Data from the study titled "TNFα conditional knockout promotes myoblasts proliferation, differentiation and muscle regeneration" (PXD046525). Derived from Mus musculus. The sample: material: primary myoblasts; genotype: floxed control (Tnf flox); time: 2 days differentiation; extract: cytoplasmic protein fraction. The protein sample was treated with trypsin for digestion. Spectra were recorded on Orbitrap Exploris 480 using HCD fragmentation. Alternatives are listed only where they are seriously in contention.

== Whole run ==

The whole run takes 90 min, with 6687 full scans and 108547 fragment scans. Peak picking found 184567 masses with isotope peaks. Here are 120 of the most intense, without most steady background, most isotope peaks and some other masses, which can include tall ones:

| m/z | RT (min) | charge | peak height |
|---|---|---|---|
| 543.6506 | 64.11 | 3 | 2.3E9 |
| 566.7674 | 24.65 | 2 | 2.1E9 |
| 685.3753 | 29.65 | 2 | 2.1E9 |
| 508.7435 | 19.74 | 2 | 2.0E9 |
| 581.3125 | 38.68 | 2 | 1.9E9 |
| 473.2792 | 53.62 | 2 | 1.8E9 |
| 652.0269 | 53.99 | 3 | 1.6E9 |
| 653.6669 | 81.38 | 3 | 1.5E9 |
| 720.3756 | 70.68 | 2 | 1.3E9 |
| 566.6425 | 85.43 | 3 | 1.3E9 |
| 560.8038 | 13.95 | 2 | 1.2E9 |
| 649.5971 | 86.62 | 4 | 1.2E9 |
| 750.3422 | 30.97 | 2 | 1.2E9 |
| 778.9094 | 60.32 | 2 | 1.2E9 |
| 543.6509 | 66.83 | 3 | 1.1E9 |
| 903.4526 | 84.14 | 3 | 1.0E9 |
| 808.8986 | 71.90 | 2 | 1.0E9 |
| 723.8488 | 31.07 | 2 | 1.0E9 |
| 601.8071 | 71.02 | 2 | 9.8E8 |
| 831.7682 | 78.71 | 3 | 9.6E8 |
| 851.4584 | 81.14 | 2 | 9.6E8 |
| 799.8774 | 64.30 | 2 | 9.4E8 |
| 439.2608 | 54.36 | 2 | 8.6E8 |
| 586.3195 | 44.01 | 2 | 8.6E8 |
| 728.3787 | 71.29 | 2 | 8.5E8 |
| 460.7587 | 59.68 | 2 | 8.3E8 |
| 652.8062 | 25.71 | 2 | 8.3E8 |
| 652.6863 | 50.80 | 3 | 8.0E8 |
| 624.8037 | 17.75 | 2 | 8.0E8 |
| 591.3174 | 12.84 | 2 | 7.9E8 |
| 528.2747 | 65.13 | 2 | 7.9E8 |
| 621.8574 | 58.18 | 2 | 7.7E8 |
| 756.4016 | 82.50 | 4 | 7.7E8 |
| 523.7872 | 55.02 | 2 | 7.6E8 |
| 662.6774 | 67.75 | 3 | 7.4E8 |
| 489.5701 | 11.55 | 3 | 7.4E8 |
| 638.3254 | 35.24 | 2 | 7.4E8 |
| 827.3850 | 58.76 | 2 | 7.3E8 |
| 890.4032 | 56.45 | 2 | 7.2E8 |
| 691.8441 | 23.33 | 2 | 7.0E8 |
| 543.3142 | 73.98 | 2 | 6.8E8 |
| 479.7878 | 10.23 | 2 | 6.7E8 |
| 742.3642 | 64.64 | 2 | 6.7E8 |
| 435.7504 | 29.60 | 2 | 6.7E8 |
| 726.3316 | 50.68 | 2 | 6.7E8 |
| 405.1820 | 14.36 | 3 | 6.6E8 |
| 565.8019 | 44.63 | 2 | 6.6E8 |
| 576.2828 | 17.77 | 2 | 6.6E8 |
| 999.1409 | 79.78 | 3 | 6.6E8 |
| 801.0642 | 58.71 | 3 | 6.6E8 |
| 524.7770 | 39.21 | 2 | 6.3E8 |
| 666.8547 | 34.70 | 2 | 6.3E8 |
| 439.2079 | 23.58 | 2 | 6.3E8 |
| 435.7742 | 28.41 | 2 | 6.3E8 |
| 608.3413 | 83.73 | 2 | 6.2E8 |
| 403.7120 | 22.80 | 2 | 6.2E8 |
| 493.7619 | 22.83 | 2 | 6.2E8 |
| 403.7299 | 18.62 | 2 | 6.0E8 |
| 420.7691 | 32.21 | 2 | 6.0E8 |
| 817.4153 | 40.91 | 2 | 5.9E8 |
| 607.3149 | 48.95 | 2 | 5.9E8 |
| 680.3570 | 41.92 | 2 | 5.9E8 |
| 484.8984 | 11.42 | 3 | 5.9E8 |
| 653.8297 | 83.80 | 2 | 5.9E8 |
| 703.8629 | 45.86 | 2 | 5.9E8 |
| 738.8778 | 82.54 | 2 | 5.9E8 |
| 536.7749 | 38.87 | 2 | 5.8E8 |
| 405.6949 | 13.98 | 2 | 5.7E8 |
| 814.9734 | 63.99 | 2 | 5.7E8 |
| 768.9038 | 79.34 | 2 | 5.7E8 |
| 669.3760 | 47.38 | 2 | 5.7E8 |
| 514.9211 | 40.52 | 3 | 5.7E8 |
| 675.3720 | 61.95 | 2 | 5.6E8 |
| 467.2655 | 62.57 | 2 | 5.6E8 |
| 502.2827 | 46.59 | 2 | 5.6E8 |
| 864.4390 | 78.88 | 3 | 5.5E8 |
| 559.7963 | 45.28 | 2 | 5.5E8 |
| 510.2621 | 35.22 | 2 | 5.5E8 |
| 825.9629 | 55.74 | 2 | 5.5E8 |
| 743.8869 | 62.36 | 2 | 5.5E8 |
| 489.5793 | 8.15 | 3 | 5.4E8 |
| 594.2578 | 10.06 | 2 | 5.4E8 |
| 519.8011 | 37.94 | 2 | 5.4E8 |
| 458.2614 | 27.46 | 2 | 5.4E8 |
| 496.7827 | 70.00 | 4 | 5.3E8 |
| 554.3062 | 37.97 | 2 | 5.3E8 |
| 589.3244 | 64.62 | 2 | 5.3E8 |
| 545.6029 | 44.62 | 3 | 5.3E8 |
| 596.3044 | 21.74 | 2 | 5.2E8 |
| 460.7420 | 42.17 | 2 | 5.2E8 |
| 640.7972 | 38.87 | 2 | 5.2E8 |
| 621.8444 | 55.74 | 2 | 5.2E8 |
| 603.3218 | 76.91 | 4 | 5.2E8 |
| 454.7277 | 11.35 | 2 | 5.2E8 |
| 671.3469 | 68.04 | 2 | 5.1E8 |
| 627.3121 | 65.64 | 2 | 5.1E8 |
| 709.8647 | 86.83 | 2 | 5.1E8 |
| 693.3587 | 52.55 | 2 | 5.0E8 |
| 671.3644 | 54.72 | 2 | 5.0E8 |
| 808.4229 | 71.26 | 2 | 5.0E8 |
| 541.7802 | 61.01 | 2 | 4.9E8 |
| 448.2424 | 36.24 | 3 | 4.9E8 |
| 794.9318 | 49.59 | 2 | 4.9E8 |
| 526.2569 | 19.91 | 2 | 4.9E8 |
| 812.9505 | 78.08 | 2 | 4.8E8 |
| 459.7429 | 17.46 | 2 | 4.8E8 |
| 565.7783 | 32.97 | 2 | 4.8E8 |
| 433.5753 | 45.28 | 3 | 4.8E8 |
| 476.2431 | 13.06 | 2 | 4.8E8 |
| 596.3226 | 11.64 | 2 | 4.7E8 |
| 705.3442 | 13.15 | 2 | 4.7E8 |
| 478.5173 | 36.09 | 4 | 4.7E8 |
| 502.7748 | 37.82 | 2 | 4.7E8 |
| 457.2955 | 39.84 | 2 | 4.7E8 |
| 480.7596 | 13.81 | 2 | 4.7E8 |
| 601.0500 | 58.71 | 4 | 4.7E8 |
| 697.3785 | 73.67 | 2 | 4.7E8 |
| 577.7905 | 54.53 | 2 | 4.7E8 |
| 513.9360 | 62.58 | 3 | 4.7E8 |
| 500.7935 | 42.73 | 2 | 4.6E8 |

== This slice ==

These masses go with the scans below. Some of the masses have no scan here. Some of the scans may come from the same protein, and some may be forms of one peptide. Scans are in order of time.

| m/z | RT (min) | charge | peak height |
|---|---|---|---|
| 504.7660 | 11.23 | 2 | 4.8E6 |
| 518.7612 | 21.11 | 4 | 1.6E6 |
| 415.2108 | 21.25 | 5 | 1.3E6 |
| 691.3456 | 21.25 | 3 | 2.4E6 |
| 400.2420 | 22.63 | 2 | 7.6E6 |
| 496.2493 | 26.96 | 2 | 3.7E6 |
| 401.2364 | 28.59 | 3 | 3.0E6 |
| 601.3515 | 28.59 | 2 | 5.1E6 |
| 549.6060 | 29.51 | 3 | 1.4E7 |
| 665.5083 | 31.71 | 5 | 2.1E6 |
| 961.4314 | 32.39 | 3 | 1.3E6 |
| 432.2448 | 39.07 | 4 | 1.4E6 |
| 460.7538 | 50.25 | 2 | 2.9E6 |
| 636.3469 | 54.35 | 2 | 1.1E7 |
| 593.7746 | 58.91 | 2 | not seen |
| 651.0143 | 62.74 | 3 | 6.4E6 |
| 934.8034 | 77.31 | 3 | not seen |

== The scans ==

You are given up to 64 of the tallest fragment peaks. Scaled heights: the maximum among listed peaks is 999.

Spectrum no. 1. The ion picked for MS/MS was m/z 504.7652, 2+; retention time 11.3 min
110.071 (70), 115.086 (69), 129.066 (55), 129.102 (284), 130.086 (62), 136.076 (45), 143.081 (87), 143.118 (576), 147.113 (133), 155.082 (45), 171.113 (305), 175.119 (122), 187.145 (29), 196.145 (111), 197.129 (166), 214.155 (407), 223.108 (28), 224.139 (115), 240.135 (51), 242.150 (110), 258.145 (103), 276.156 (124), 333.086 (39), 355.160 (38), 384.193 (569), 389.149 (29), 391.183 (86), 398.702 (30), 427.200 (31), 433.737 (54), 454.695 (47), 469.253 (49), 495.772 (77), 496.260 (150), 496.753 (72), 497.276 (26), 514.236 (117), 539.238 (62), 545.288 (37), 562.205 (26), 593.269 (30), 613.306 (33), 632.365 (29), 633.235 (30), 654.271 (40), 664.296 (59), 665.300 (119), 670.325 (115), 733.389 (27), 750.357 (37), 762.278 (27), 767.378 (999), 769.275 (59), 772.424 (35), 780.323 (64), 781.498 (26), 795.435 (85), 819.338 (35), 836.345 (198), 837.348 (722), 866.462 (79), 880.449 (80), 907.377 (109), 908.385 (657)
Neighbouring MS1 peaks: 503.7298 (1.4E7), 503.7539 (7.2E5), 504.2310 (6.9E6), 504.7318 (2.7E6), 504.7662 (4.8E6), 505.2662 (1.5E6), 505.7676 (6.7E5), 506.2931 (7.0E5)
Interpretation: QLPGVSHDR [99%]
Matched peaks:
110.071 70 imm. H
115.086 69 n/a
129.066 55 n/a
129.102 284 n/a
130.086 62 n/a
136.076 45 n/a
143.081 87 n/a
143.118 576 n/a
147.113 133 n/a
155.082 45 n/a
171.113 305 n/a
175.119 122 y(1)
187.145 29 n/a
196.145 111 n/a
197.129 166 n/a
214.155 407 a(2)
223.108 28 n/a
224.139 115 b(2)-H2O
240.135 51 n/a
242.150 110 b(2)
258.145 103 n/a
276.156 124 n/a
333.086 39 n/a
355.160 38 n/a
384.193 569 y(7)++
389.149 29 n/a
391.183 86 n/a
398.702 30 n/a
427.200 31 y(3)
433.737 54 n/a
454.695 47 n/a
469.253 49 n/a
495.772 77 n/a
496.260 150 n/a
496.753 72 n/a
497.276 26 n/a
514.236 117 y(4)
539.238 62 n/a
545.288 37 n/a
562.205 26 n/a
593.269 30 int. PGVSHD
613.306 33 y(5)
632.365 29 n/a
633.235 30 n/a
654.271 40 n/a
664.296 59 n/a
665.300 119 n/a
670.325 115 y(6)
733.389 27 n/a
750.357 37 y(7)-NH3
762.278 27 n/a
767.378 999 y(7)
769.275 59 n/a
772.424 35 n/a
780.323 64 n/a
781.498 26 n/a
795.435 85 n/a
819.338 35 n/a
836.345 198 n/a
837.348 722 n/a
866.462 79 n/a
880.449 80 n/a
907.377 109 n/a
908.385 657 n/a
Another precursor seems to contribute: VAGDC(cam)LDEK/2 at m/z 503.73, with y(1) 147.11, b(2) 171.11, y(2) 276.16, y(3) 391.18, y(5) 664.30, y(7) 836.35, y(8) 907.38

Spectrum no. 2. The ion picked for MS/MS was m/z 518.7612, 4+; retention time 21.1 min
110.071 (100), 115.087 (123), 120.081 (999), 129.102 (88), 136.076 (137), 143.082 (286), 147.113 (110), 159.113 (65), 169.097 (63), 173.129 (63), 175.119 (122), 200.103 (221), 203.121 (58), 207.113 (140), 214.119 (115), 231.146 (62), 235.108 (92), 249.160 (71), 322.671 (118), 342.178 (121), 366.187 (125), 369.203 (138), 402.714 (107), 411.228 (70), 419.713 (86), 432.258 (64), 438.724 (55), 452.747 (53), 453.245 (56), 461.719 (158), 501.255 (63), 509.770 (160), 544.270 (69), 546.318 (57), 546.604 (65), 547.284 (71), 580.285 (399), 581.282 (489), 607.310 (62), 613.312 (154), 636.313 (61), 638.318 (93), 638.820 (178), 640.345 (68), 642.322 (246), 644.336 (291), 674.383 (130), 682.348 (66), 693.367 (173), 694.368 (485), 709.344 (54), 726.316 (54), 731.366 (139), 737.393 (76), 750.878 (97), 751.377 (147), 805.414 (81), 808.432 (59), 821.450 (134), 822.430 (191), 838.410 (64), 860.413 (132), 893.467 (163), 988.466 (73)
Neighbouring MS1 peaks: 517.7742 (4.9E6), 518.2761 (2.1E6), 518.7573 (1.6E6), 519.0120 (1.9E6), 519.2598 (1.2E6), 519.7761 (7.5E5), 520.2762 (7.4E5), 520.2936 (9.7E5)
Interpretation: FSVTHHYLVQESPDKER [99%]
Matched peaks:
110.071 100 imm. H
115.087 123 n/a
120.081 999 imm. F
129.102 88 n/a
136.076 137 imm. Y
143.082 286 n/a
147.113 110 n/a
159.113 65 n/a
169.097 63 n/a
173.129 63 n/a
175.119 122 y(1)
200.103 221 n/a
203.121 58 n/a
207.113 140 a(2)
214.119 115 n/a
231.146 62 n/a
235.108 92 b(2)
249.160 71 n/a
322.671 118 y(5)++
342.178 121 n/a
366.187 125 y(6)++
369.203 138 n/a
402.714 107 n/a
411.228 70 n/a
419.713 86 n/a
432.258 64 y(3)
438.724 55 n/a
452.747 53 n/a
453.245 56 n/a
461.719 158 n/a
501.255 63 n/a
509.770 160 n/a
544.270 69 y(9)++
546.318 57 n/a
546.604 65 y(13)+++
547.284 71 y(4)
580.285 399 y(14)+++
581.282 489 n/a
607.310 62 n/a
613.312 154 y(15)+++
636.313 61 n/a
638.318 93 n/a
638.820 178 n/a
640.345 68 n/a
642.322 246 y(16)+++
644.336 291 y(5)
674.383 130 n/a
682.348 66 y(11)++
693.367 173 n/a
694.368 485 n/a
709.344 54 b(6)
726.316 54 n/a
731.366 139 y(6)
737.393 76 n/a
750.878 97 y(12)++
751.377 147 y(12)++ 13C
805.414 81 n/a
808.432 59 n/a
821.450 134 n/a
822.430 191 n/a
838.410 64 n/a
860.413 132 y(7)
893.467 163 n/a
988.466 73 y(8)

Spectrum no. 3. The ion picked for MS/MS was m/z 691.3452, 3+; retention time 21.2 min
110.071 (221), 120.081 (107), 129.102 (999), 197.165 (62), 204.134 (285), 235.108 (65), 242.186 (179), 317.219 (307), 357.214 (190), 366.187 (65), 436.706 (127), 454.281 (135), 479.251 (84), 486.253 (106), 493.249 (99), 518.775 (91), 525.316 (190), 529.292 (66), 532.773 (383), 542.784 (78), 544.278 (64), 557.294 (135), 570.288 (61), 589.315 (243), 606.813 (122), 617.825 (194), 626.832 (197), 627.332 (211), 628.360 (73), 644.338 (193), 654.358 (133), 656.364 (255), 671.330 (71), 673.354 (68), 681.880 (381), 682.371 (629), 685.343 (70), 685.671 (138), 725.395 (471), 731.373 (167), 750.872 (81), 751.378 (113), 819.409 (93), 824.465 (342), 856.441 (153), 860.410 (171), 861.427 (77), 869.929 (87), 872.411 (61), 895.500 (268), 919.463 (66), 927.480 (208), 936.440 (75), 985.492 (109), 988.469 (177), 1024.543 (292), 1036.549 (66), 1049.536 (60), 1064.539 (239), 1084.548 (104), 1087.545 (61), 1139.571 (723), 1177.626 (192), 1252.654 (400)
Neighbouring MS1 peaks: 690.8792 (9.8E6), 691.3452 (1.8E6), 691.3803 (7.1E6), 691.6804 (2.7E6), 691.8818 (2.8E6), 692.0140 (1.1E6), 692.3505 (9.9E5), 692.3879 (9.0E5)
Same neutral mass as scan 2, in a different charge state and at about the same time. The peaks in common include that scan's b(2), y(5), y(6), y(6)++, y(7), y(8), y(9)++ and y(12)++.
Interpretation: FSVTHHYLVQESPDKER [99%]
Matched peaks:
110.071 221 imm. H
120.081 107 imm. F
129.102 999 n/a
197.165 62 n/a
204.134 285 n/a
235.108 65 b(2)
242.186 179 n/a
317.219 307 n/a
357.214 190 n/a
366.187 65 y(6)++
436.706 127 b(7)++
454.281 135 n/a
479.251 84 n/a
486.253 106 n/a
493.249 99 b(8)++
518.775 91 n/a
525.316 190 n/a
529.292 66 n/a
532.773 383 n/a
542.784 78 b(9)++
544.278 64 y(9)++
557.294 135 n/a
570.288 61 n/a
589.315 243 n/a
606.813 122 b(10)++
617.825 194 n/a
626.832 197 n/a
627.332 211 n/a
628.360 73 n/a
644.338 193 y(5)
654.358 133 n/a
656.364 255 n/a
671.330 71 b(11)++
673.354 68 n/a
681.880 381 n/a
682.371 629 n/a
685.343 70 prec-H2O+++
685.671 138 prec-NH3+++
725.395 471 n/a
731.373 167 y(6)
750.872 81 y(12)++
751.378 113 y(12)++ 13C
819.409 93 y(13)++
824.465 342 n/a
856.441 153 n/a
860.410 171 y(7)
861.427 77 y(14)-NH3++
869.929 87 y(14)++
872.411 61 b(7)
895.500 268 n/a
919.463 66 y(15)++
927.480 208 n/a
936.440 75 n/a
985.492 109 b(8)
988.469 177 y(8)
1024.543 292 n/a
1036.549 66 n/a
1049.536 60 n/a
1064.539 239 n/a
1084.548 104 b(9)
1087.545 61 y(9)
1139.571 723 n/a
1177.626 192 n/a
1252.654 400 n/a
Another precursor seems to contribute: KLDEAVAEAHLGK/2 at m/z 690.88, with y(2) 204.13, b(2) 242.19, y(3) 317.22, b(3) 357.21, y(4) 454.28, b(4) 486.25, y(5) 525.32, b(5) 557.29, y(6) 654.36, b(6) 656.36, y(7) 725.40, y(8) 824.47, b(8) 856.44, y(9) 895.50, b(9) 927.48, y(10) 1024.54, b(10) 1064.54, y(11) 1139.57, b(11) 1177.63, y(12) 1252.65

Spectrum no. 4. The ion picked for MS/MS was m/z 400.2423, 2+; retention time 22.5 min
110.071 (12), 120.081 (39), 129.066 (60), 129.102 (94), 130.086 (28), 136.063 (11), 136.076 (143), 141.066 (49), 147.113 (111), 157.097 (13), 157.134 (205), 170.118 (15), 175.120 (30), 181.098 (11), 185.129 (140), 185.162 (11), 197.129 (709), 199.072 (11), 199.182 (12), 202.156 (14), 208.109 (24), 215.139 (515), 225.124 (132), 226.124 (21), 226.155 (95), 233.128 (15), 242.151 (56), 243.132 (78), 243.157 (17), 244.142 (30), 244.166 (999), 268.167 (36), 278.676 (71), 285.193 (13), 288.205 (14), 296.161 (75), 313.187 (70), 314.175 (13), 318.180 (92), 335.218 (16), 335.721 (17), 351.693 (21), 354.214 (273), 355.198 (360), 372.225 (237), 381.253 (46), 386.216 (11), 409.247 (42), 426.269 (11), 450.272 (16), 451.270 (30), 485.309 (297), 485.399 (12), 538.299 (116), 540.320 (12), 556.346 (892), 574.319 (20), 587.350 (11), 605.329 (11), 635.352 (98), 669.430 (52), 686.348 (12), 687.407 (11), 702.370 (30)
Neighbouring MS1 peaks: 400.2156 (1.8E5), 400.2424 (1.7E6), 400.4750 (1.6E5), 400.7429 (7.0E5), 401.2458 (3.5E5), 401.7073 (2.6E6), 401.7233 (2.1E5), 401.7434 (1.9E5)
Interpretation: not identified

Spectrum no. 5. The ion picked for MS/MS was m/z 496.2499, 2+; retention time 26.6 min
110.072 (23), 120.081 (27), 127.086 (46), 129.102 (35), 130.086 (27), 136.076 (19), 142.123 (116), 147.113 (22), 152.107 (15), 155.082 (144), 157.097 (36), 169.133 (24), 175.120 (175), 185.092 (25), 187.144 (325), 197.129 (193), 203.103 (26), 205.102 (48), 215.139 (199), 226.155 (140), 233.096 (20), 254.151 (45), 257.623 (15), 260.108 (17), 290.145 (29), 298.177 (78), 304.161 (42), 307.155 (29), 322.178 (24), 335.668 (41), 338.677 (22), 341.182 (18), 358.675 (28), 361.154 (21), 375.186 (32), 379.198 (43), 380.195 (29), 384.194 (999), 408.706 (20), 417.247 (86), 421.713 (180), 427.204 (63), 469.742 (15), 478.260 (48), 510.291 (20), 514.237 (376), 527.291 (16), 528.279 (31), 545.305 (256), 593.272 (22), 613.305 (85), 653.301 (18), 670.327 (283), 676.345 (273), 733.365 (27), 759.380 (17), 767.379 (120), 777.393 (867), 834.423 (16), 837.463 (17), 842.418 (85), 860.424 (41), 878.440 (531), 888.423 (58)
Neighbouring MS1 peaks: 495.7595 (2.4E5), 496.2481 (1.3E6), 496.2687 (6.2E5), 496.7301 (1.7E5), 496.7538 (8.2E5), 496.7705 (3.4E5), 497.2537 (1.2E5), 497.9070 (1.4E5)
Compared with scan 1, the neutral mass is about 17.03 Da lighter. The peaks in common include scan 1's y(1), y(3), y(4), y(5), y(6), y(7) and y(7)++.
Interpretation: (pyro)-QLPGVSHDR [90%]
Matched peaks:
110.072 23 imm. H
120.081 27 n/a
127.086 46 n/a
129.102 35 n/a
130.086 27 n/a
136.076 19 n/a
142.123 116 n/a
147.113 22 n/a
152.107 15 n/a
155.082 144 n/a
157.097 36 n/a
169.133 24 n/a
175.120 175 y(1)
185.092 25 n/a
187.144 325 n/a
197.129 193 a(2)
203.103 26 n/a
205.102 48 n/a
215.139 199 n/a
226.155 140 n/a
233.096 20 n/a
254.151 45 int. PGV
257.623 15 y(4)++
260.108 17 n/a
290.145 29 y(2)
298.177 78 n/a
304.161 42 b(3)-H2O
307.155 29 y(5)++
322.178 24 b(3)
335.668 41 y(6)++
338.677 22 n/a
341.182 18 int. PGVS
358.675 28 n/a
361.154 21 n/a
375.186 32 y(7)-H2O++
379.198 43 b(4)
380.195 29 n/a
384.194 999 y(7)++
408.706 20 n/a
417.247 86 n/a
421.713 180 n/a
427.204 63 y(3)
469.742 15 n/a
478.260 48 b(5)
510.291 20 n/a
514.237 376 y(4)
527.291 16 n/a
528.279 31 n/a
545.305 256 n/a
593.272 22 int. PGVSHD
613.305 85 y(5)
653.301 18 y(6)-NH3
670.327 283 y(6)
676.345 273 n/a
733.365 27 n/a
759.380 17 n/a
767.379 120 y(7)
777.393 867 n/a
834.423 16 n/a
837.463 17 n/a
842.418 85 n/a
860.424 41 n/a
878.440 531 n/a
888.423 58 n/a
Another precursor seems to contribute: ITTMQLER/2 at m/z 496.27, with b(2) 215.14, y(3) 417.25, y(4) 545.31, y(5) 676.35, y(6) 777.39, y(7) 878.44

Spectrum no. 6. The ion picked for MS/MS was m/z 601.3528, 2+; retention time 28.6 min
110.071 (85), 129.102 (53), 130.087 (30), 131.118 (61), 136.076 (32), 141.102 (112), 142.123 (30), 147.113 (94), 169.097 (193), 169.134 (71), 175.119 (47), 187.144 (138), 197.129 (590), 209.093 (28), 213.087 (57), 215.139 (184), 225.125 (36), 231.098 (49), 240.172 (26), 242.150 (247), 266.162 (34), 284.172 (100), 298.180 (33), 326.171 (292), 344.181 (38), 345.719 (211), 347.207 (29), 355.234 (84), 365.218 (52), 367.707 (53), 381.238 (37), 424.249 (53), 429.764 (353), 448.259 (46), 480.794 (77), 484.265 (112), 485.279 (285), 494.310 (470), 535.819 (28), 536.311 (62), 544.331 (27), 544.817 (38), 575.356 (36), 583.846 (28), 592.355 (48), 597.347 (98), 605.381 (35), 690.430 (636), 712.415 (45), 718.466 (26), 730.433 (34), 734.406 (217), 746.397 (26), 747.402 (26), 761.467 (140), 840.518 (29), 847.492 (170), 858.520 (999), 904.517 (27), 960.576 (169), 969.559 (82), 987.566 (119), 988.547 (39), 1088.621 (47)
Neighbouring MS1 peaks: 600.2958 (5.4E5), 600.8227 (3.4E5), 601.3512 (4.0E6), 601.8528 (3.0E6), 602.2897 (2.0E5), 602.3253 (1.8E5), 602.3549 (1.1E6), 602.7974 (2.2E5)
Interpretation: LTEPAPVPIHK [99%]
Matched peaks:
110.071 85 imm. H
129.102 53 y(1)-H2O
130.087 30 y(1)-NH3
131.118 61 n/a
136.076 32 n/a
141.102 112 int. PA-CO
142.123 30 n/a
147.113 94 y(1)
169.097 193 int. PA
169.134 71 n/a
175.119 47 n/a
187.144 138 a(2)
197.129 590 b(2)-H2O
209.093 28 n/a
213.087 57 int. TE-H2O
215.139 184 b(2)
225.125 36 n/a
231.098 49 int. TE
240.172 26 n/a
242.150 247 n/a
266.162 34 y(2)-H2O
284.172 100 y(2)
298.180 33 n/a
326.171 292 b(3)-H2O
344.181 38 b(3)
345.719 211 y(6)++
347.207 29 n/a
355.234 84 n/a
365.218 52 int. PAPV
367.707 53 n/a
381.238 37 y(7)++
424.249 53 n/a
429.764 353 y(8)++
448.259 46 n/a
480.794 77 n/a
484.265 112 n/a
485.279 285 y(9)-H2O++
494.310 470 y(4)
535.819 28 n/a
536.311 62 n/a
544.331 27 n/a
544.817 38 n/a
575.356 36 int. PAPVPI
583.846 28 n/a
592.355 48 n/a
597.347 98 n/a
605.381 35 n/a
690.430 636 y(6)
712.415 45 n/a
718.466 26 n/a
730.433 34 n/a
734.406 217 n/a
746.397 26 n/a
747.402 26 n/a
761.467 140 y(7)
840.518 29 n/a
847.492 170 n/a
858.520 999 y(8)
904.517 27 n/a
960.576 169 n/a
969.559 82 y(9)-H2O
987.566 119 y(9)
988.547 39 n/a
1088.621 47 y(10)

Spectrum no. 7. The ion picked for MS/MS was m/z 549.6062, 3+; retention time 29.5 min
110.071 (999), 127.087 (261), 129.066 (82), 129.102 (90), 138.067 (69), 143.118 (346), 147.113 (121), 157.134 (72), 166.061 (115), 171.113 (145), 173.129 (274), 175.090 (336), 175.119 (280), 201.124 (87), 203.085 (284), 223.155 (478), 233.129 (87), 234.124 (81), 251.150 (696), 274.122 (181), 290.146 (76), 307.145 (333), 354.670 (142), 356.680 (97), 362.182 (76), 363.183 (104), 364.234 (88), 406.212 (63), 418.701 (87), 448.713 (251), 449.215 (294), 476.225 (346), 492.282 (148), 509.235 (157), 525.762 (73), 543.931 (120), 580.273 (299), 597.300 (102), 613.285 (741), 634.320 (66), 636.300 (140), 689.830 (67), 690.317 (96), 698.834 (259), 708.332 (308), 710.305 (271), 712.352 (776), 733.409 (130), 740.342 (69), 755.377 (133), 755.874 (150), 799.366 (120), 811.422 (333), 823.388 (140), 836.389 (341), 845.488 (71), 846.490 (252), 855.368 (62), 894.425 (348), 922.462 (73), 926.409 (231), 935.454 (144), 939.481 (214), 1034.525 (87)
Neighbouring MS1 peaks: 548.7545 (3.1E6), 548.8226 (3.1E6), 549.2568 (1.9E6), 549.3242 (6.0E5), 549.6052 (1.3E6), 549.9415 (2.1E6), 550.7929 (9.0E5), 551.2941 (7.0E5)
Interpretation: HLEEAQQVVHWDR [99%]
Matched peaks:
110.071 999 imm. H
127.087 261 n/a
129.066 82 n/a
129.102 90 n/a
138.067 69 n/a
143.118 346 n/a
147.113 121 n/a
157.134 72 n/a
166.061 115 n/a
171.113 145 n/a
173.129 274 n/a
175.090 336 n/a
175.119 280 y(1)
201.124 87 n/a
203.085 284 n/a
223.155 478 a(2)
233.129 87 n/a
234.124 81 n/a
251.150 696 b(2)
274.122 181 n/a
290.146 76 y(2)
307.145 333 y(4)++
354.670 142 b(6)++
356.680 97 y(5)++
362.182 76 b(3)-H2O
363.183 104 n/a
364.234 88 n/a
406.212 63 y(6)++
418.701 87 b(7)++
448.713 251 n/a
449.215 294 n/a
476.225 346 y(3)
492.282 148 n/a
509.235 157 b(4)
525.762 73 y(8)-NH3++
543.931 120 prec-NH3+++
580.273 299 b(5)
597.300 102 n/a
613.285 741 y(4)
634.320 66 n/a
636.300 140 n/a
689.830 67 y(11)-H2O++
690.317 96 b(6)-H2O
698.834 259 y(11)++
708.332 308 b(6)
710.305 271 n/a
712.352 776 y(5)
733.409 130 n/a
740.342 69 n/a
755.377 133 y(12)++
755.874 150 y(12)++ 13C
799.366 120 n/a
811.422 333 y(6)
823.388 140 n/a
836.389 341 b(7)
845.488 71 n/a
846.490 252 n/a
855.368 62 n/a
894.425 348 n/a
922.462 73 y(7)-NH3
926.409 231 n/a
935.454 144 b(8)
939.481 214 y(7)
1034.525 87 b(9)

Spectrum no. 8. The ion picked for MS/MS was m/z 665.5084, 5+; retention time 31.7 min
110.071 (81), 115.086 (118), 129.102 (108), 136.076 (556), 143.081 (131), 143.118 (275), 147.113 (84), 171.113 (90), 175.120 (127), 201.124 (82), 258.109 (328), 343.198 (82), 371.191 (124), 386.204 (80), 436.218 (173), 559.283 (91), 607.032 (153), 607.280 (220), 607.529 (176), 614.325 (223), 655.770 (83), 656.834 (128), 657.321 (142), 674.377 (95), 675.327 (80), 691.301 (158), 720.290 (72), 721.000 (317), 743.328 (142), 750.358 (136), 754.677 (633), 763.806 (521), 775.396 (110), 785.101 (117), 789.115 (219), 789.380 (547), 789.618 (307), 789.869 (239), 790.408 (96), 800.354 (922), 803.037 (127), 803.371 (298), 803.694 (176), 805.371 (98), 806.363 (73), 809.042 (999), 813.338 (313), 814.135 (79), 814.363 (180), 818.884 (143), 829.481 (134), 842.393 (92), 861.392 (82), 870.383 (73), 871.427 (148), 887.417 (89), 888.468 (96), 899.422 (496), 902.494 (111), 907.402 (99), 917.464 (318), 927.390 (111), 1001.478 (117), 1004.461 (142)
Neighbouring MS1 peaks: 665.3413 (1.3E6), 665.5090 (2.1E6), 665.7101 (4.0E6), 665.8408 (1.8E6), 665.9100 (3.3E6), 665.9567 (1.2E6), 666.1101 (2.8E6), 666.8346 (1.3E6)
Interpretation: AVDRGDEGVYTC(cam)NLHHHYC(cam)HLDESLAVR [90%]
Matched peaks:
110.071 81 imm. H
115.086 118 n/a
129.102 108 n/a
136.076 556 imm. Y
143.081 131 n/a
143.118 275 a(2)
147.113 84 n/a
171.113 90 b(2)
175.120 127 y(1)
201.124 82 int. SL
258.109 328 n/a
343.198 82 n/a
371.191 124 n/a
386.204 80 y(7)-H2O++
436.218 173 n/a
559.283 91 n/a
607.032 153 n/a
607.280 220 n/a
607.529 176 n/a
614.325 223 n/a
655.770 83 n/a
656.834 128 n/a
657.321 142 n/a
674.377 95 y(6)
675.327 80 n/a
691.301 158 n/a
720.290 72 n/a
721.000 317 y(17)+++
743.328 142 b(7)
750.358 136 y(12)++
754.677 633 y(18)+++
763.806 521 n/a
775.396 110 n/a
785.101 117 n/a
789.115 219 n/a
789.380 547 n/a
789.618 307 n/a
789.869 239 n/a
790.408 96 n/a
800.354 922 b(8)
803.037 127 n/a
803.371 298 n/a
803.694 176 n/a
805.371 98 n/a
806.363 73 n/a
809.042 999 y(19)+++
813.338 313 n/a
814.135 79 n/a
814.363 180 n/a
818.884 143 y(13)++
829.481 134 n/a
842.393 92 n/a
861.392 82 n/a
870.383 73 n/a
871.427 148 a(9)
887.417 89 y(14)++
888.468 96 n/a
899.422 496 b(9)
902.494 111 y(8)
907.402 99 n/a
917.464 318 n/a
927.390 111 n/a
1001.478 117 n/a
1004.461 142 n/a

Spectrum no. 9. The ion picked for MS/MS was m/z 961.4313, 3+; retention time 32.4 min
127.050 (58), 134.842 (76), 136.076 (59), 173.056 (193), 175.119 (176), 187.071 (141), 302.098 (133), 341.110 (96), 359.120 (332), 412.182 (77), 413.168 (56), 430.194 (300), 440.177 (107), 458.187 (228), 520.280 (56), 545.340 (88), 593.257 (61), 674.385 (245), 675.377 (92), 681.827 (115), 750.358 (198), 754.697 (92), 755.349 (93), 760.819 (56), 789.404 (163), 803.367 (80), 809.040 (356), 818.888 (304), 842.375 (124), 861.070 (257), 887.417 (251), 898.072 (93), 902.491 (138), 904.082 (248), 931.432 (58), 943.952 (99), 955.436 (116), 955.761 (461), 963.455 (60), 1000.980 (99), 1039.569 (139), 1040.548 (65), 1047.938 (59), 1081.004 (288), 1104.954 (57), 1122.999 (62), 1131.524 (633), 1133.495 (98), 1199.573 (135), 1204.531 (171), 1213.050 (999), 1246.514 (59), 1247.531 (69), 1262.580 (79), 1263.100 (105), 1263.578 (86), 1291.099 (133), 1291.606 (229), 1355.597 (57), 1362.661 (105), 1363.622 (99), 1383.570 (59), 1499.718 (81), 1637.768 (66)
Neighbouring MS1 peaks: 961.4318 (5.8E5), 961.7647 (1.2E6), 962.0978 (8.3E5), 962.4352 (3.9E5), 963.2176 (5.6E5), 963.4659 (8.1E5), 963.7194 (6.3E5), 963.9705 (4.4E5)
Against scan 8, this peptide measures about 441.23 Da lighter. The peaks in common include that scan's y(1), y(6), y(8), y(12)++, y(13)++ and y(14)++. Shifted by that mass: scan 8's b(7) to 302.10 (b(3) here), b(8) to 359.12 (b(4) here), b(9) to 458.19 (b(5) here).
Interpretation: GDEGVYTC(cam)NLHHHYC(cam)HLDESLAVR [99%]
Matched peaks:
127.050 58 n/a
134.842 76 n/a
136.076 59 imm. Y
173.056 193 b(2)
175.119 176 y(1)
187.071 141 int. EG
302.098 133 b(3)
341.110 96 b(4)-H2O
359.120 332 b(4)
412.182 77 int. HHH
413.168 56 n/a
430.194 300 a(5)
440.177 107 b(5)-H2O
458.187 228 b(5)
520.280 56 y(9)++
545.340 88 y(5)
593.257 61 n/a
674.385 245 y(6)
675.377 92 n/a
681.827 115 y(11)++
750.358 198 y(12)++
754.697 92 n/a
755.349 93 n/a
760.819 56 b(13)++
789.404 163 y(7)
803.367 80 n/a
809.040 356 n/a
818.888 304 y(13)++
842.375 124 n/a
861.070 257 y(21)+++
887.417 251 y(14)++
898.072 93 n/a
902.491 138 y(8)
904.082 248 y(22)+++
931.432 58 n/a
943.952 99 y(15)++
955.436 116 prec-H2O+++
955.761 461 prec-NH3+++
963.455 60 n/a
1000.980 99 y(16)++
1039.569 139 n/a
1040.548 65 n/a
1047.938 59 n/a
1081.004 288 y(17)++
1104.954 57 b(18)++
1122.999 62 y(18)-NH3++
1131.524 633 y(18)++
1133.495 98 n/a
1199.573 135 y(10)
1204.531 171 y(19)-NH3++
1213.050 999 y(19)++
1246.514 59 b(11)
1247.531 69 n/a
1262.580 79 y(20)++
1263.100 105 n/a
1263.578 86 n/a
1291.099 133 y(21)++
1291.606 229 y(21)++ 13C
1355.597 57 n/a
1362.661 105 y(11)
1363.622 99 n/a
1383.570 59 b(12)
1499.718 81 y(12)
1637.768 66 n/a

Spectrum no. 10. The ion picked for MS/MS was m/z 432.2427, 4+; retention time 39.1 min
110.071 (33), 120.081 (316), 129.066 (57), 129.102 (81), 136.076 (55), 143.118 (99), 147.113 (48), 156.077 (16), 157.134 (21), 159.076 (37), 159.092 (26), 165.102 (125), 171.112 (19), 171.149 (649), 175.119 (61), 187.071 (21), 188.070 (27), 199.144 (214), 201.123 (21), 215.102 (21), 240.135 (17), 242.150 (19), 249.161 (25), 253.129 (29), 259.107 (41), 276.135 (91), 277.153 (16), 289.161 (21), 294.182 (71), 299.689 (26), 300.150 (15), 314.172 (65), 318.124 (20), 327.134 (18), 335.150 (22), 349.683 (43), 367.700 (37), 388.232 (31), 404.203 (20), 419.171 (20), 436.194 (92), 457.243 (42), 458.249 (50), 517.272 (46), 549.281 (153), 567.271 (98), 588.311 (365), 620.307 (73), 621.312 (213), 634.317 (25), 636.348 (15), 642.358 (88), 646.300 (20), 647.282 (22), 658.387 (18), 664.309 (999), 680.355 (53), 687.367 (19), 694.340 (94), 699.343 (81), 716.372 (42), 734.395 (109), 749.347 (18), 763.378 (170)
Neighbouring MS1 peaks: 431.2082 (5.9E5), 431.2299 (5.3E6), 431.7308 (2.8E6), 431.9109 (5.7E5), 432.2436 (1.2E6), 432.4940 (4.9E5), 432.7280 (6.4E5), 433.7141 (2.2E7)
Interpretation: VLHYLAMQKPADLAR [60%]
Matched peaks:
110.071 33 imm. H
120.081 316 n/a
129.066 57 n/a
129.102 81 n/a
136.076 55 imm. Y
143.118 99 n/a
147.113 48 n/a
156.077 16 n/a
157.134 21 n/a
159.076 37 n/a
159.092 26 n/a
165.102 125 n/a
171.112 19 n/a
171.149 649 n/a
175.119 61 y(1)
187.071 21 n/a
188.070 27 n/a
199.144 214 n/a
201.123 21 n/a
215.102 21 n/a
240.135 17 n/a
242.150 19 n/a
249.161 25 n/a
253.129 29 n/a
259.107 41 n/a
276.135 91 n/a
277.153 16 n/a
289.161 21 n/a
294.182 71 n/a
299.689 26 n/a
300.150 15 n/a
314.172 65 n/a
318.124 20 n/a
327.134 18 n/a
335.150 22 n/a
349.683 43 n/a
367.700 37 n/a
388.232 31 n/a
404.203 20 n/a
419.171 20 n/a
436.194 92 n/a
457.243 42 y(4)-NH3
458.249 50 n/a
517.272 46 n/a
549.281 153 n/a
567.271 98 n/a
588.311 365 n/a
620.307 73 n/a
621.312 213 n/a
634.317 25 n/a
636.348 15 n/a
642.358 88 y(6)
646.300 20 n/a
647.282 22 n/a
658.387 18 n/a
664.309 999 n/a
680.355 53 y(12)-NH3++
687.367 19 n/a
694.340 94 n/a
699.343 81 n/a
716.372 42 n/a
734.395 109 n/a
749.347 18 n/a
763.378 170 n/a

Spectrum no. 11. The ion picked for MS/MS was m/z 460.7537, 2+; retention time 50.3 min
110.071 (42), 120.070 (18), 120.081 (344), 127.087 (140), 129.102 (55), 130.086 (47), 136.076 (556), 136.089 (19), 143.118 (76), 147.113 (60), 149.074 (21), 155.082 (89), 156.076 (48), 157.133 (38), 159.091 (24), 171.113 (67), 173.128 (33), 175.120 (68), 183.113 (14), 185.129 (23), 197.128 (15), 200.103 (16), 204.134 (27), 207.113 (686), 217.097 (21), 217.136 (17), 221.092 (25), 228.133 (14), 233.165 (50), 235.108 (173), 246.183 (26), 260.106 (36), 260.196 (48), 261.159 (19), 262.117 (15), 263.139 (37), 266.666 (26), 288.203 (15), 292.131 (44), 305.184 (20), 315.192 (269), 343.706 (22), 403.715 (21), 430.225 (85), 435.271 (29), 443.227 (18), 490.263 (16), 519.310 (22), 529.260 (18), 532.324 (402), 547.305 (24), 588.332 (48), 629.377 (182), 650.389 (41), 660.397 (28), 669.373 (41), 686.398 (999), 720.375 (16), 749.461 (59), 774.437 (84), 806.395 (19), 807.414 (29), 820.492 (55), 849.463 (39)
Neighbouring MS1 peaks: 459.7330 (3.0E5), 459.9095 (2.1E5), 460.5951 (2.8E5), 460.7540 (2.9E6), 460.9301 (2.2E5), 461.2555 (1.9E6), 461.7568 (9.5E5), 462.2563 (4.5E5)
Interpretation: AYGPPFLR [99%]
Matched peaks:
110.071 42 n/a
120.070 18 n/a
120.081 344 imm. F
127.087 140 int. GP-CO
129.102 55 n/a
130.086 47 n/a
136.076 556 imm. Y
136.089 19 n/a
143.118 76 n/a
147.113 60 n/a
149.074 21 n/a
155.082 89 int. GP
156.076 48 n/a
157.133 38 n/a
159.091 24 n/a
171.113 67 n/a
173.128 33 n/a
175.120 68 y(1)
183.113 14 n/a
185.129 23 n/a
197.128 15 n/a
200.103 16 n/a
204.134 27 n/a
207.113 686 a(2)
217.097 21 b(2)-H2O
217.136 17 n/a
221.092 25 int. YG
228.133 14 n/a
233.165 50 int. FL-CO
235.108 173 b(2)
246.183 26 n/a
260.106 36 n/a
260.196 48 n/a
261.159 19 int. FL
262.117 15 n/a
263.139 37 n/a
266.666 26 y(4)++
288.203 15 y(2)
292.131 44 b(3)
305.184 20 n/a
315.192 269 y(5)++
343.706 22 y(6)++
403.715 21 n/a
430.225 85 n/a
435.271 29 y(3)
443.227 18 n/a
490.263 16 n/a
519.310 22 n/a
529.260 18 n/a
532.324 402 y(4)
547.305 24 n/a
588.332 48 n/a
629.377 182 y(5)
650.389 41 n/a
660.397 28 n/a
669.373 41 y(6)-NH3
686.398 999 y(6)
720.375 16 n/a
749.461 59 n/a
774.437 84 n/a
806.395 19 n/a
807.414 29 n/a
820.492 55 n/a
849.463 39 y(7)

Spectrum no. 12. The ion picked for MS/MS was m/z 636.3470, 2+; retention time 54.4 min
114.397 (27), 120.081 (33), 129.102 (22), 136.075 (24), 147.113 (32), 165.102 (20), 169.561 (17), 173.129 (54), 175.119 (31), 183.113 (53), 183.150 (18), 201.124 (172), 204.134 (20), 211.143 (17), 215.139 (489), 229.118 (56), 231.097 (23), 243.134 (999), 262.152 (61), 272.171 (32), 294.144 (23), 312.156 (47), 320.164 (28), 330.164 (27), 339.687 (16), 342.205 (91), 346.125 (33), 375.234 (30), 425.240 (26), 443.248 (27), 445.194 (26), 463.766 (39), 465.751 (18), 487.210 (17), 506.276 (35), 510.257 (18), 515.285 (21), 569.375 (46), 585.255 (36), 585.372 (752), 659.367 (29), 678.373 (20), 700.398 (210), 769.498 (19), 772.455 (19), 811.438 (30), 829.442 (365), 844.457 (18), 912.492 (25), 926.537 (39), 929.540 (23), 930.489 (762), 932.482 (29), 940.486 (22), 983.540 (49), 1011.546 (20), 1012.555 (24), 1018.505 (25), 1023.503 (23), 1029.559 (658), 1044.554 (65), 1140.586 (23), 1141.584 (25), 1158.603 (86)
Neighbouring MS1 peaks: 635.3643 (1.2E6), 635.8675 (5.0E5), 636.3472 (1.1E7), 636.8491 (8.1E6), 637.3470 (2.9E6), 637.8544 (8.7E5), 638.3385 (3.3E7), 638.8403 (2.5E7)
Interpretation: LEVTEDPLLSR [99%]
Matched peaks:
114.397 27 n/a
120.081 33 n/a
129.102 22 n/a
136.075 24 n/a
147.113 32 n/a
165.102 20 n/a
169.561 17 n/a
173.129 54 int. VT-CO
175.119 31 y(1)
183.113 53 int. VT-H2O
183.150 18 int. PL-CO
201.124 172 int. VT
204.134 20 n/a
211.143 17 int. PL
215.139 489 a(2)
229.118 56 int. EV
231.097 23 int. TE
243.134 999 b(2)
262.152 61 y(2)
272.171 32 n/a
294.144 23 n/a
312.156 47 int. EVT-H2O
320.164 28 n/a
330.164 27 int. EVT
339.687 16 n/a
342.205 91 b(3)
346.125 33 int. TED
375.234 30 y(3)
425.240 26 b(4)-H2O
443.248 27 b(4)
445.194 26 int. VTED
463.766 39 n/a
465.751 18 y(8)++
487.210 17 n/a
506.276 35 y(9)-H2O++
510.257 18 n/a
515.285 21 y(9)++
569.375 46 n/a
585.255 36 n/a
585.372 752 y(5)
659.367 29 n/a
678.373 20 n/a
700.398 210 y(6)
769.498 19 n/a
772.455 19 n/a
811.438 30 y(7)-H2O
829.442 365 y(7)
844.457 18 n/a
912.492 25 y(8)-H2O
926.537 39 n/a
929.540 23 n/a
930.489 762 y(8)
932.482 29 n/a
940.486 22 n/a
983.540 49 n/a
1011.546 20 y(9)-H2O
1012.555 24 y(9)-H2O 13C
1018.505 25 n/a
1023.503 23 n/a
1029.559 658 y(9)
1044.554 65 n/a
1140.586 23 y(10)-H2O
1141.584 25 y(10)-NH3
1158.603 86 y(10)

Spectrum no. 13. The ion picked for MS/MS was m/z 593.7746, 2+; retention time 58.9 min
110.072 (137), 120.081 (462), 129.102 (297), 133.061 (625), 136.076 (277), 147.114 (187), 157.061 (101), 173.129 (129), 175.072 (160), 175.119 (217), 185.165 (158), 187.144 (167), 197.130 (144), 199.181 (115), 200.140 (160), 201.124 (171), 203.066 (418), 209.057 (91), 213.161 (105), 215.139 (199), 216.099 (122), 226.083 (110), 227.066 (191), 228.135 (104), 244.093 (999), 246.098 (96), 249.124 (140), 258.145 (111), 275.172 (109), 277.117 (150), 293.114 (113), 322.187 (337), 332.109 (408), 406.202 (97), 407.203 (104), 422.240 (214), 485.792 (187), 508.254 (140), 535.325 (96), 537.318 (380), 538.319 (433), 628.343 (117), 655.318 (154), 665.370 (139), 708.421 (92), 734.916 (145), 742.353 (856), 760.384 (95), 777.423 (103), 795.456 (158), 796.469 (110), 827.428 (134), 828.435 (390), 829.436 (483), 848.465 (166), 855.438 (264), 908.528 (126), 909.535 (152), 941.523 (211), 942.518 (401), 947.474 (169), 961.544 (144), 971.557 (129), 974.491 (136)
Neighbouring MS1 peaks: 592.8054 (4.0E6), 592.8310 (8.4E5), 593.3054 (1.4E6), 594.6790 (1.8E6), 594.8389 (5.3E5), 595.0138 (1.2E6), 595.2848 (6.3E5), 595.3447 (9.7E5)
Interpretation: SDEISFADFR [99%]
Matched peaks:
110.072 137 n/a
120.081 462 imm. F
129.102 297 n/a
133.061 625 n/a
136.076 277 n/a
147.114 187 n/a
157.061 101 n/a
173.129 129 n/a
175.072 160 a(2)
175.119 217 y(1)
185.165 158 n/a
187.144 167 n/a
197.130 144 n/a
199.181 115 n/a
200.140 160 n/a
201.124 171 n/a
203.066 418 b(2)
209.057 91 n/a
213.161 105 n/a
215.139 199 n/a
216.099 122 n/a
226.083 110 n/a
227.066 191 n/a
228.135 104 n/a
244.093 999 n/a
246.098 96 n/a
249.124 140 n/a
258.145 111 n/a
275.172 109 n/a
277.117 150 n/a
293.114 113 n/a
322.187 337 y(2)
332.109 408 b(3)
406.202 97 n/a
407.203 104 n/a
422.240 214 n/a
485.792 187 n/a
508.254 140 y(4)
535.325 96 n/a
537.318 380 n/a
538.319 433 n/a
628.343 117 n/a
655.318 154 y(5)
665.370 139 n/a
708.421 92 n/a
734.916 145 n/a
742.353 856 y(6)
760.384 95 n/a
777.423 103 n/a
795.456 158 n/a
796.469 110 n/a
827.428 134 n/a
828.435 390 n/a
829.436 483 n/a
848.465 166 n/a
855.438 264 y(7)
908.528 126 n/a
909.535 152 n/a
941.523 211 n/a
942.518 401 n/a
947.474 169 n/a
961.544 144 n/a
971.557 129 n/a
974.491 136 n/a

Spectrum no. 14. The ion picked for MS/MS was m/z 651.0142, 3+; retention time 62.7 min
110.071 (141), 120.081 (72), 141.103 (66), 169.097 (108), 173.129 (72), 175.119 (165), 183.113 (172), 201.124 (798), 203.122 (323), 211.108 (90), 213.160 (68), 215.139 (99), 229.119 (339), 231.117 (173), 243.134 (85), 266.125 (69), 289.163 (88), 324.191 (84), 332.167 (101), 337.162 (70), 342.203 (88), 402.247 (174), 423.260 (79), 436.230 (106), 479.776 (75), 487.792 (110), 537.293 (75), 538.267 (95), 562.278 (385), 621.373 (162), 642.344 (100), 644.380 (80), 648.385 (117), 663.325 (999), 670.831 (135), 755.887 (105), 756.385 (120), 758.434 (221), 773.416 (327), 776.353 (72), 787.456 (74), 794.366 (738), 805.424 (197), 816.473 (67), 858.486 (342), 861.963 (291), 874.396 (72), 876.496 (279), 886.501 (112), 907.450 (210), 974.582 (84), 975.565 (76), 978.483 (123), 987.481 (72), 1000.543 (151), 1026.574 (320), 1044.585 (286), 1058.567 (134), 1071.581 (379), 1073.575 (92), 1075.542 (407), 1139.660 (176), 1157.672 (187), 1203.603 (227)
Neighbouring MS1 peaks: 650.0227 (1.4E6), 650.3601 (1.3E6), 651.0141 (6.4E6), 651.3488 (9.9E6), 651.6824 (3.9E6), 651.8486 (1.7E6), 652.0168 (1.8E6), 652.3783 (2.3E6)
Interpretation: EVLVVAHGAPALMTC(cam)INR [99%]
Matched peaks:
110.071 141 imm. H
120.081 72 n/a
141.103 66 int. AP-CO
169.097 108 int. AP
173.129 72 n/a
175.119 165 y(1)
183.113 172 n/a
201.124 798 a(2)
203.122 323 n/a
211.108 90 b(2)-H2O
213.160 68 int. VL
215.139 99 n/a
229.119 339 b(2)
231.117 173 n/a
243.134 85 n/a
266.125 69 int. AHG
289.163 88 y(2)
324.191 84 b(3)-H2O
332.167 101 y(5)++
337.162 70 int. AHGA
342.203 88 b(3)
402.247 174 y(3)
423.260 79 b(4)-H2O
436.230 106 n/a
479.776 75 n/a
487.792 110 n/a
537.293 75 n/a
538.267 95 n/a
562.278 385 y(4)
621.373 162 n/a
642.344 100 n/a
644.380 80 n/a
648.385 117 n/a
663.325 999 y(5)
670.831 135 y(12)++
755.887 105 y(14)++
756.385 120 y(14)++ 13C
758.434 221 n/a
773.416 327 n/a
776.353 72 y(6)-H2O
787.456 74 n/a
794.366 738 y(6)
805.424 197 y(15)++
816.473 67 n/a
858.486 342 b(9)-H2O
861.963 291 y(16)++
874.396 72 n/a
876.496 279 b(9)
886.501 112 n/a
907.450 210 y(7)
974.582 84 n/a
975.565 76 n/a
978.483 123 y(8)
987.481 72 n/a
1000.543 151 n/a
1026.574 320 b(11)-H2O
1044.585 286 b(11)
1058.567 134 n/a
1071.581 379 n/a
1073.575 92 n/a
1075.542 407 y(9)
1139.660 176 b(12)-H2O
1157.672 187 b(12)
1203.603 227 y(11)

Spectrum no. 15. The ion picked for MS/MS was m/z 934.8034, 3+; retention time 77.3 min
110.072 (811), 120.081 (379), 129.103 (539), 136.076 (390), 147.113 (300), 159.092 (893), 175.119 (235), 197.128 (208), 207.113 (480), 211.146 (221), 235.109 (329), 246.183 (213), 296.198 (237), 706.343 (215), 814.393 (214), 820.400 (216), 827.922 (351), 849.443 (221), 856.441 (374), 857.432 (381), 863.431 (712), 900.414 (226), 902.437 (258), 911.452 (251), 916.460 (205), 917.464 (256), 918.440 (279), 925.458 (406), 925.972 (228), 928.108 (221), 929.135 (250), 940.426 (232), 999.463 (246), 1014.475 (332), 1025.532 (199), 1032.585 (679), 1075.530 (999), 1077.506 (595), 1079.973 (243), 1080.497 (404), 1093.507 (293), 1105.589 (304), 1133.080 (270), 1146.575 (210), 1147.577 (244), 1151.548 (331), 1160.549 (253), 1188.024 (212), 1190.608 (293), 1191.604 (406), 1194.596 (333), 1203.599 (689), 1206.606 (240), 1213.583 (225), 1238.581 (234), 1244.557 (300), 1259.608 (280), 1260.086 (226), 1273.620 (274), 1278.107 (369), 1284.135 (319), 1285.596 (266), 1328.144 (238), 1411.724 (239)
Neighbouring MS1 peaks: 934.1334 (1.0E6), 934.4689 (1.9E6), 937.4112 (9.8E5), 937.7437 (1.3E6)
Interpretation: AYWDGEKEVLVVAHGAPALMTC(cam)INR selected as M+2 [90%]
Matched peaks:
110.072 811 imm. H
120.081 379 n/a
129.103 539 n/a
136.076 390 imm. Y
147.113 300 n/a
159.092 893 imm. W
175.119 235 y(1)
197.128 208 n/a
207.113 480 a(2)
211.146 221 n/a
235.109 329 b(2)
246.183 213 n/a
296.198 237 n/a
706.343 215 y(13)++
814.393 214 n/a
820.400 216 n/a
827.922 351 b(15)++
849.443 221 n/a
856.441 374 n/a
857.432 381 n/a
863.431 712 b(16)++
900.414 226 n/a
902.437 258 n/a
911.452 251 n/a
916.460 205 n/a
917.464 256 n/a
918.440 279 n/a
925.458 406 n/a
925.972 228 n/a
928.108 221 n/a
929.135 250 n/a
940.426 232 n/a
999.463 246 n/a
1014.475 332 n/a
1025.532 199 n/a
1032.585 679 n/a
1075.530 999 y(9)
1077.506 595 n/a
1079.973 243 n/a
1080.497 404 n/a
1093.507 293 n/a
1105.589 304 n/a
1133.080 270 y(21)++
1146.575 210 y(10)
1147.577 244 y(10) 13C
1151.548 331 n/a
1160.549 253 n/a
1188.024 212 n/a
1190.608 293 y(22)++
1191.604 406 n/a
1194.596 333 n/a
1203.599 689 y(11)
1206.606 240 n/a
1213.583 225 n/a
1238.581 234 n/a
1244.557 300 n/a
1259.608 280 n/a
1260.086 226 n/a
1273.620 274 b(11)-NH3
1278.107 369 n/a
1284.135 319 n/a
1285.596 266 n/a
1328.144 238 n/a
1411.724 239 n/a

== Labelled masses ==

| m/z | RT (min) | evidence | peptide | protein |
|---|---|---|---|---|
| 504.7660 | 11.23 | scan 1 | QLPGVSHDR | Mxra8 |
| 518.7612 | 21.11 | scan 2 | FSVTHHYLVQESPDKER | Rab3gap1 |
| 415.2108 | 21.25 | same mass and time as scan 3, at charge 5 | FSVTHHYLVQESPDKER | Rab3gap1 |
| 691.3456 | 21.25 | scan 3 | FSVTHHYLVQESPDKER | Rab3gap1 |
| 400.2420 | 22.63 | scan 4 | unlabelled | - |
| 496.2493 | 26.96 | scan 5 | (pyro)-QLPGVSHDR | Mxra8 |
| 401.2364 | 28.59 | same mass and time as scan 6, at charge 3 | LTEPAPVPIHK | Rab3gap1 |
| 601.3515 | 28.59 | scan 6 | LTEPAPVPIHK | Rab3gap1 |
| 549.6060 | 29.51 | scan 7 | HLEEAQQVVHWDR | Mxra8 |
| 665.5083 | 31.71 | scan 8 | AVDRGDEGVYTC(cam)NLHHHYC(cam)HLDESLAVR | Mxra8 |
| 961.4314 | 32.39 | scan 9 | GDEGVYTC(cam)NLHHHYC(cam)HLDESLAVR | Mxra8 |
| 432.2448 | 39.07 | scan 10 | VLHYLAMQKPADLAR (uncertain) | Rab3gap1, if the peptide is right |
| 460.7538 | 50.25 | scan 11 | AYGPPFLR | Mxra8 |
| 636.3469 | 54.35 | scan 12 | LEVTEDPLLSR | Mxra8 |
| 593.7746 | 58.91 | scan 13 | SDEISFADFR | Rab3gap1 |
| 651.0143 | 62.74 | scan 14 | EVLVVAHGAPALMTC(cam)INR | Mxra8 |
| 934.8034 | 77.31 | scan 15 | AYWDGEKEVLVVAHGAPALMTC(cam)INR selected as M+2 | Mxra8 |

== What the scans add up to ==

- Scans 1, 5, 7, 8, 9, 11, 12, 14 and 15: 8 peptides of Matrix remodeling-associated protein 8 (Mxra8, Q9DBV4). These scans cover residues 125-188, 196-217 and 232-239 of its 442 residues.
- Scans 2, 3, 6 and 13: 3 peptides of Rab3 GTPase-activating protein catalytic subunit (Rab3gap1, Q80UJ7). These scans cover residues 62-88 and 367-377 of its 981 residues. Scan 10 may belong here too.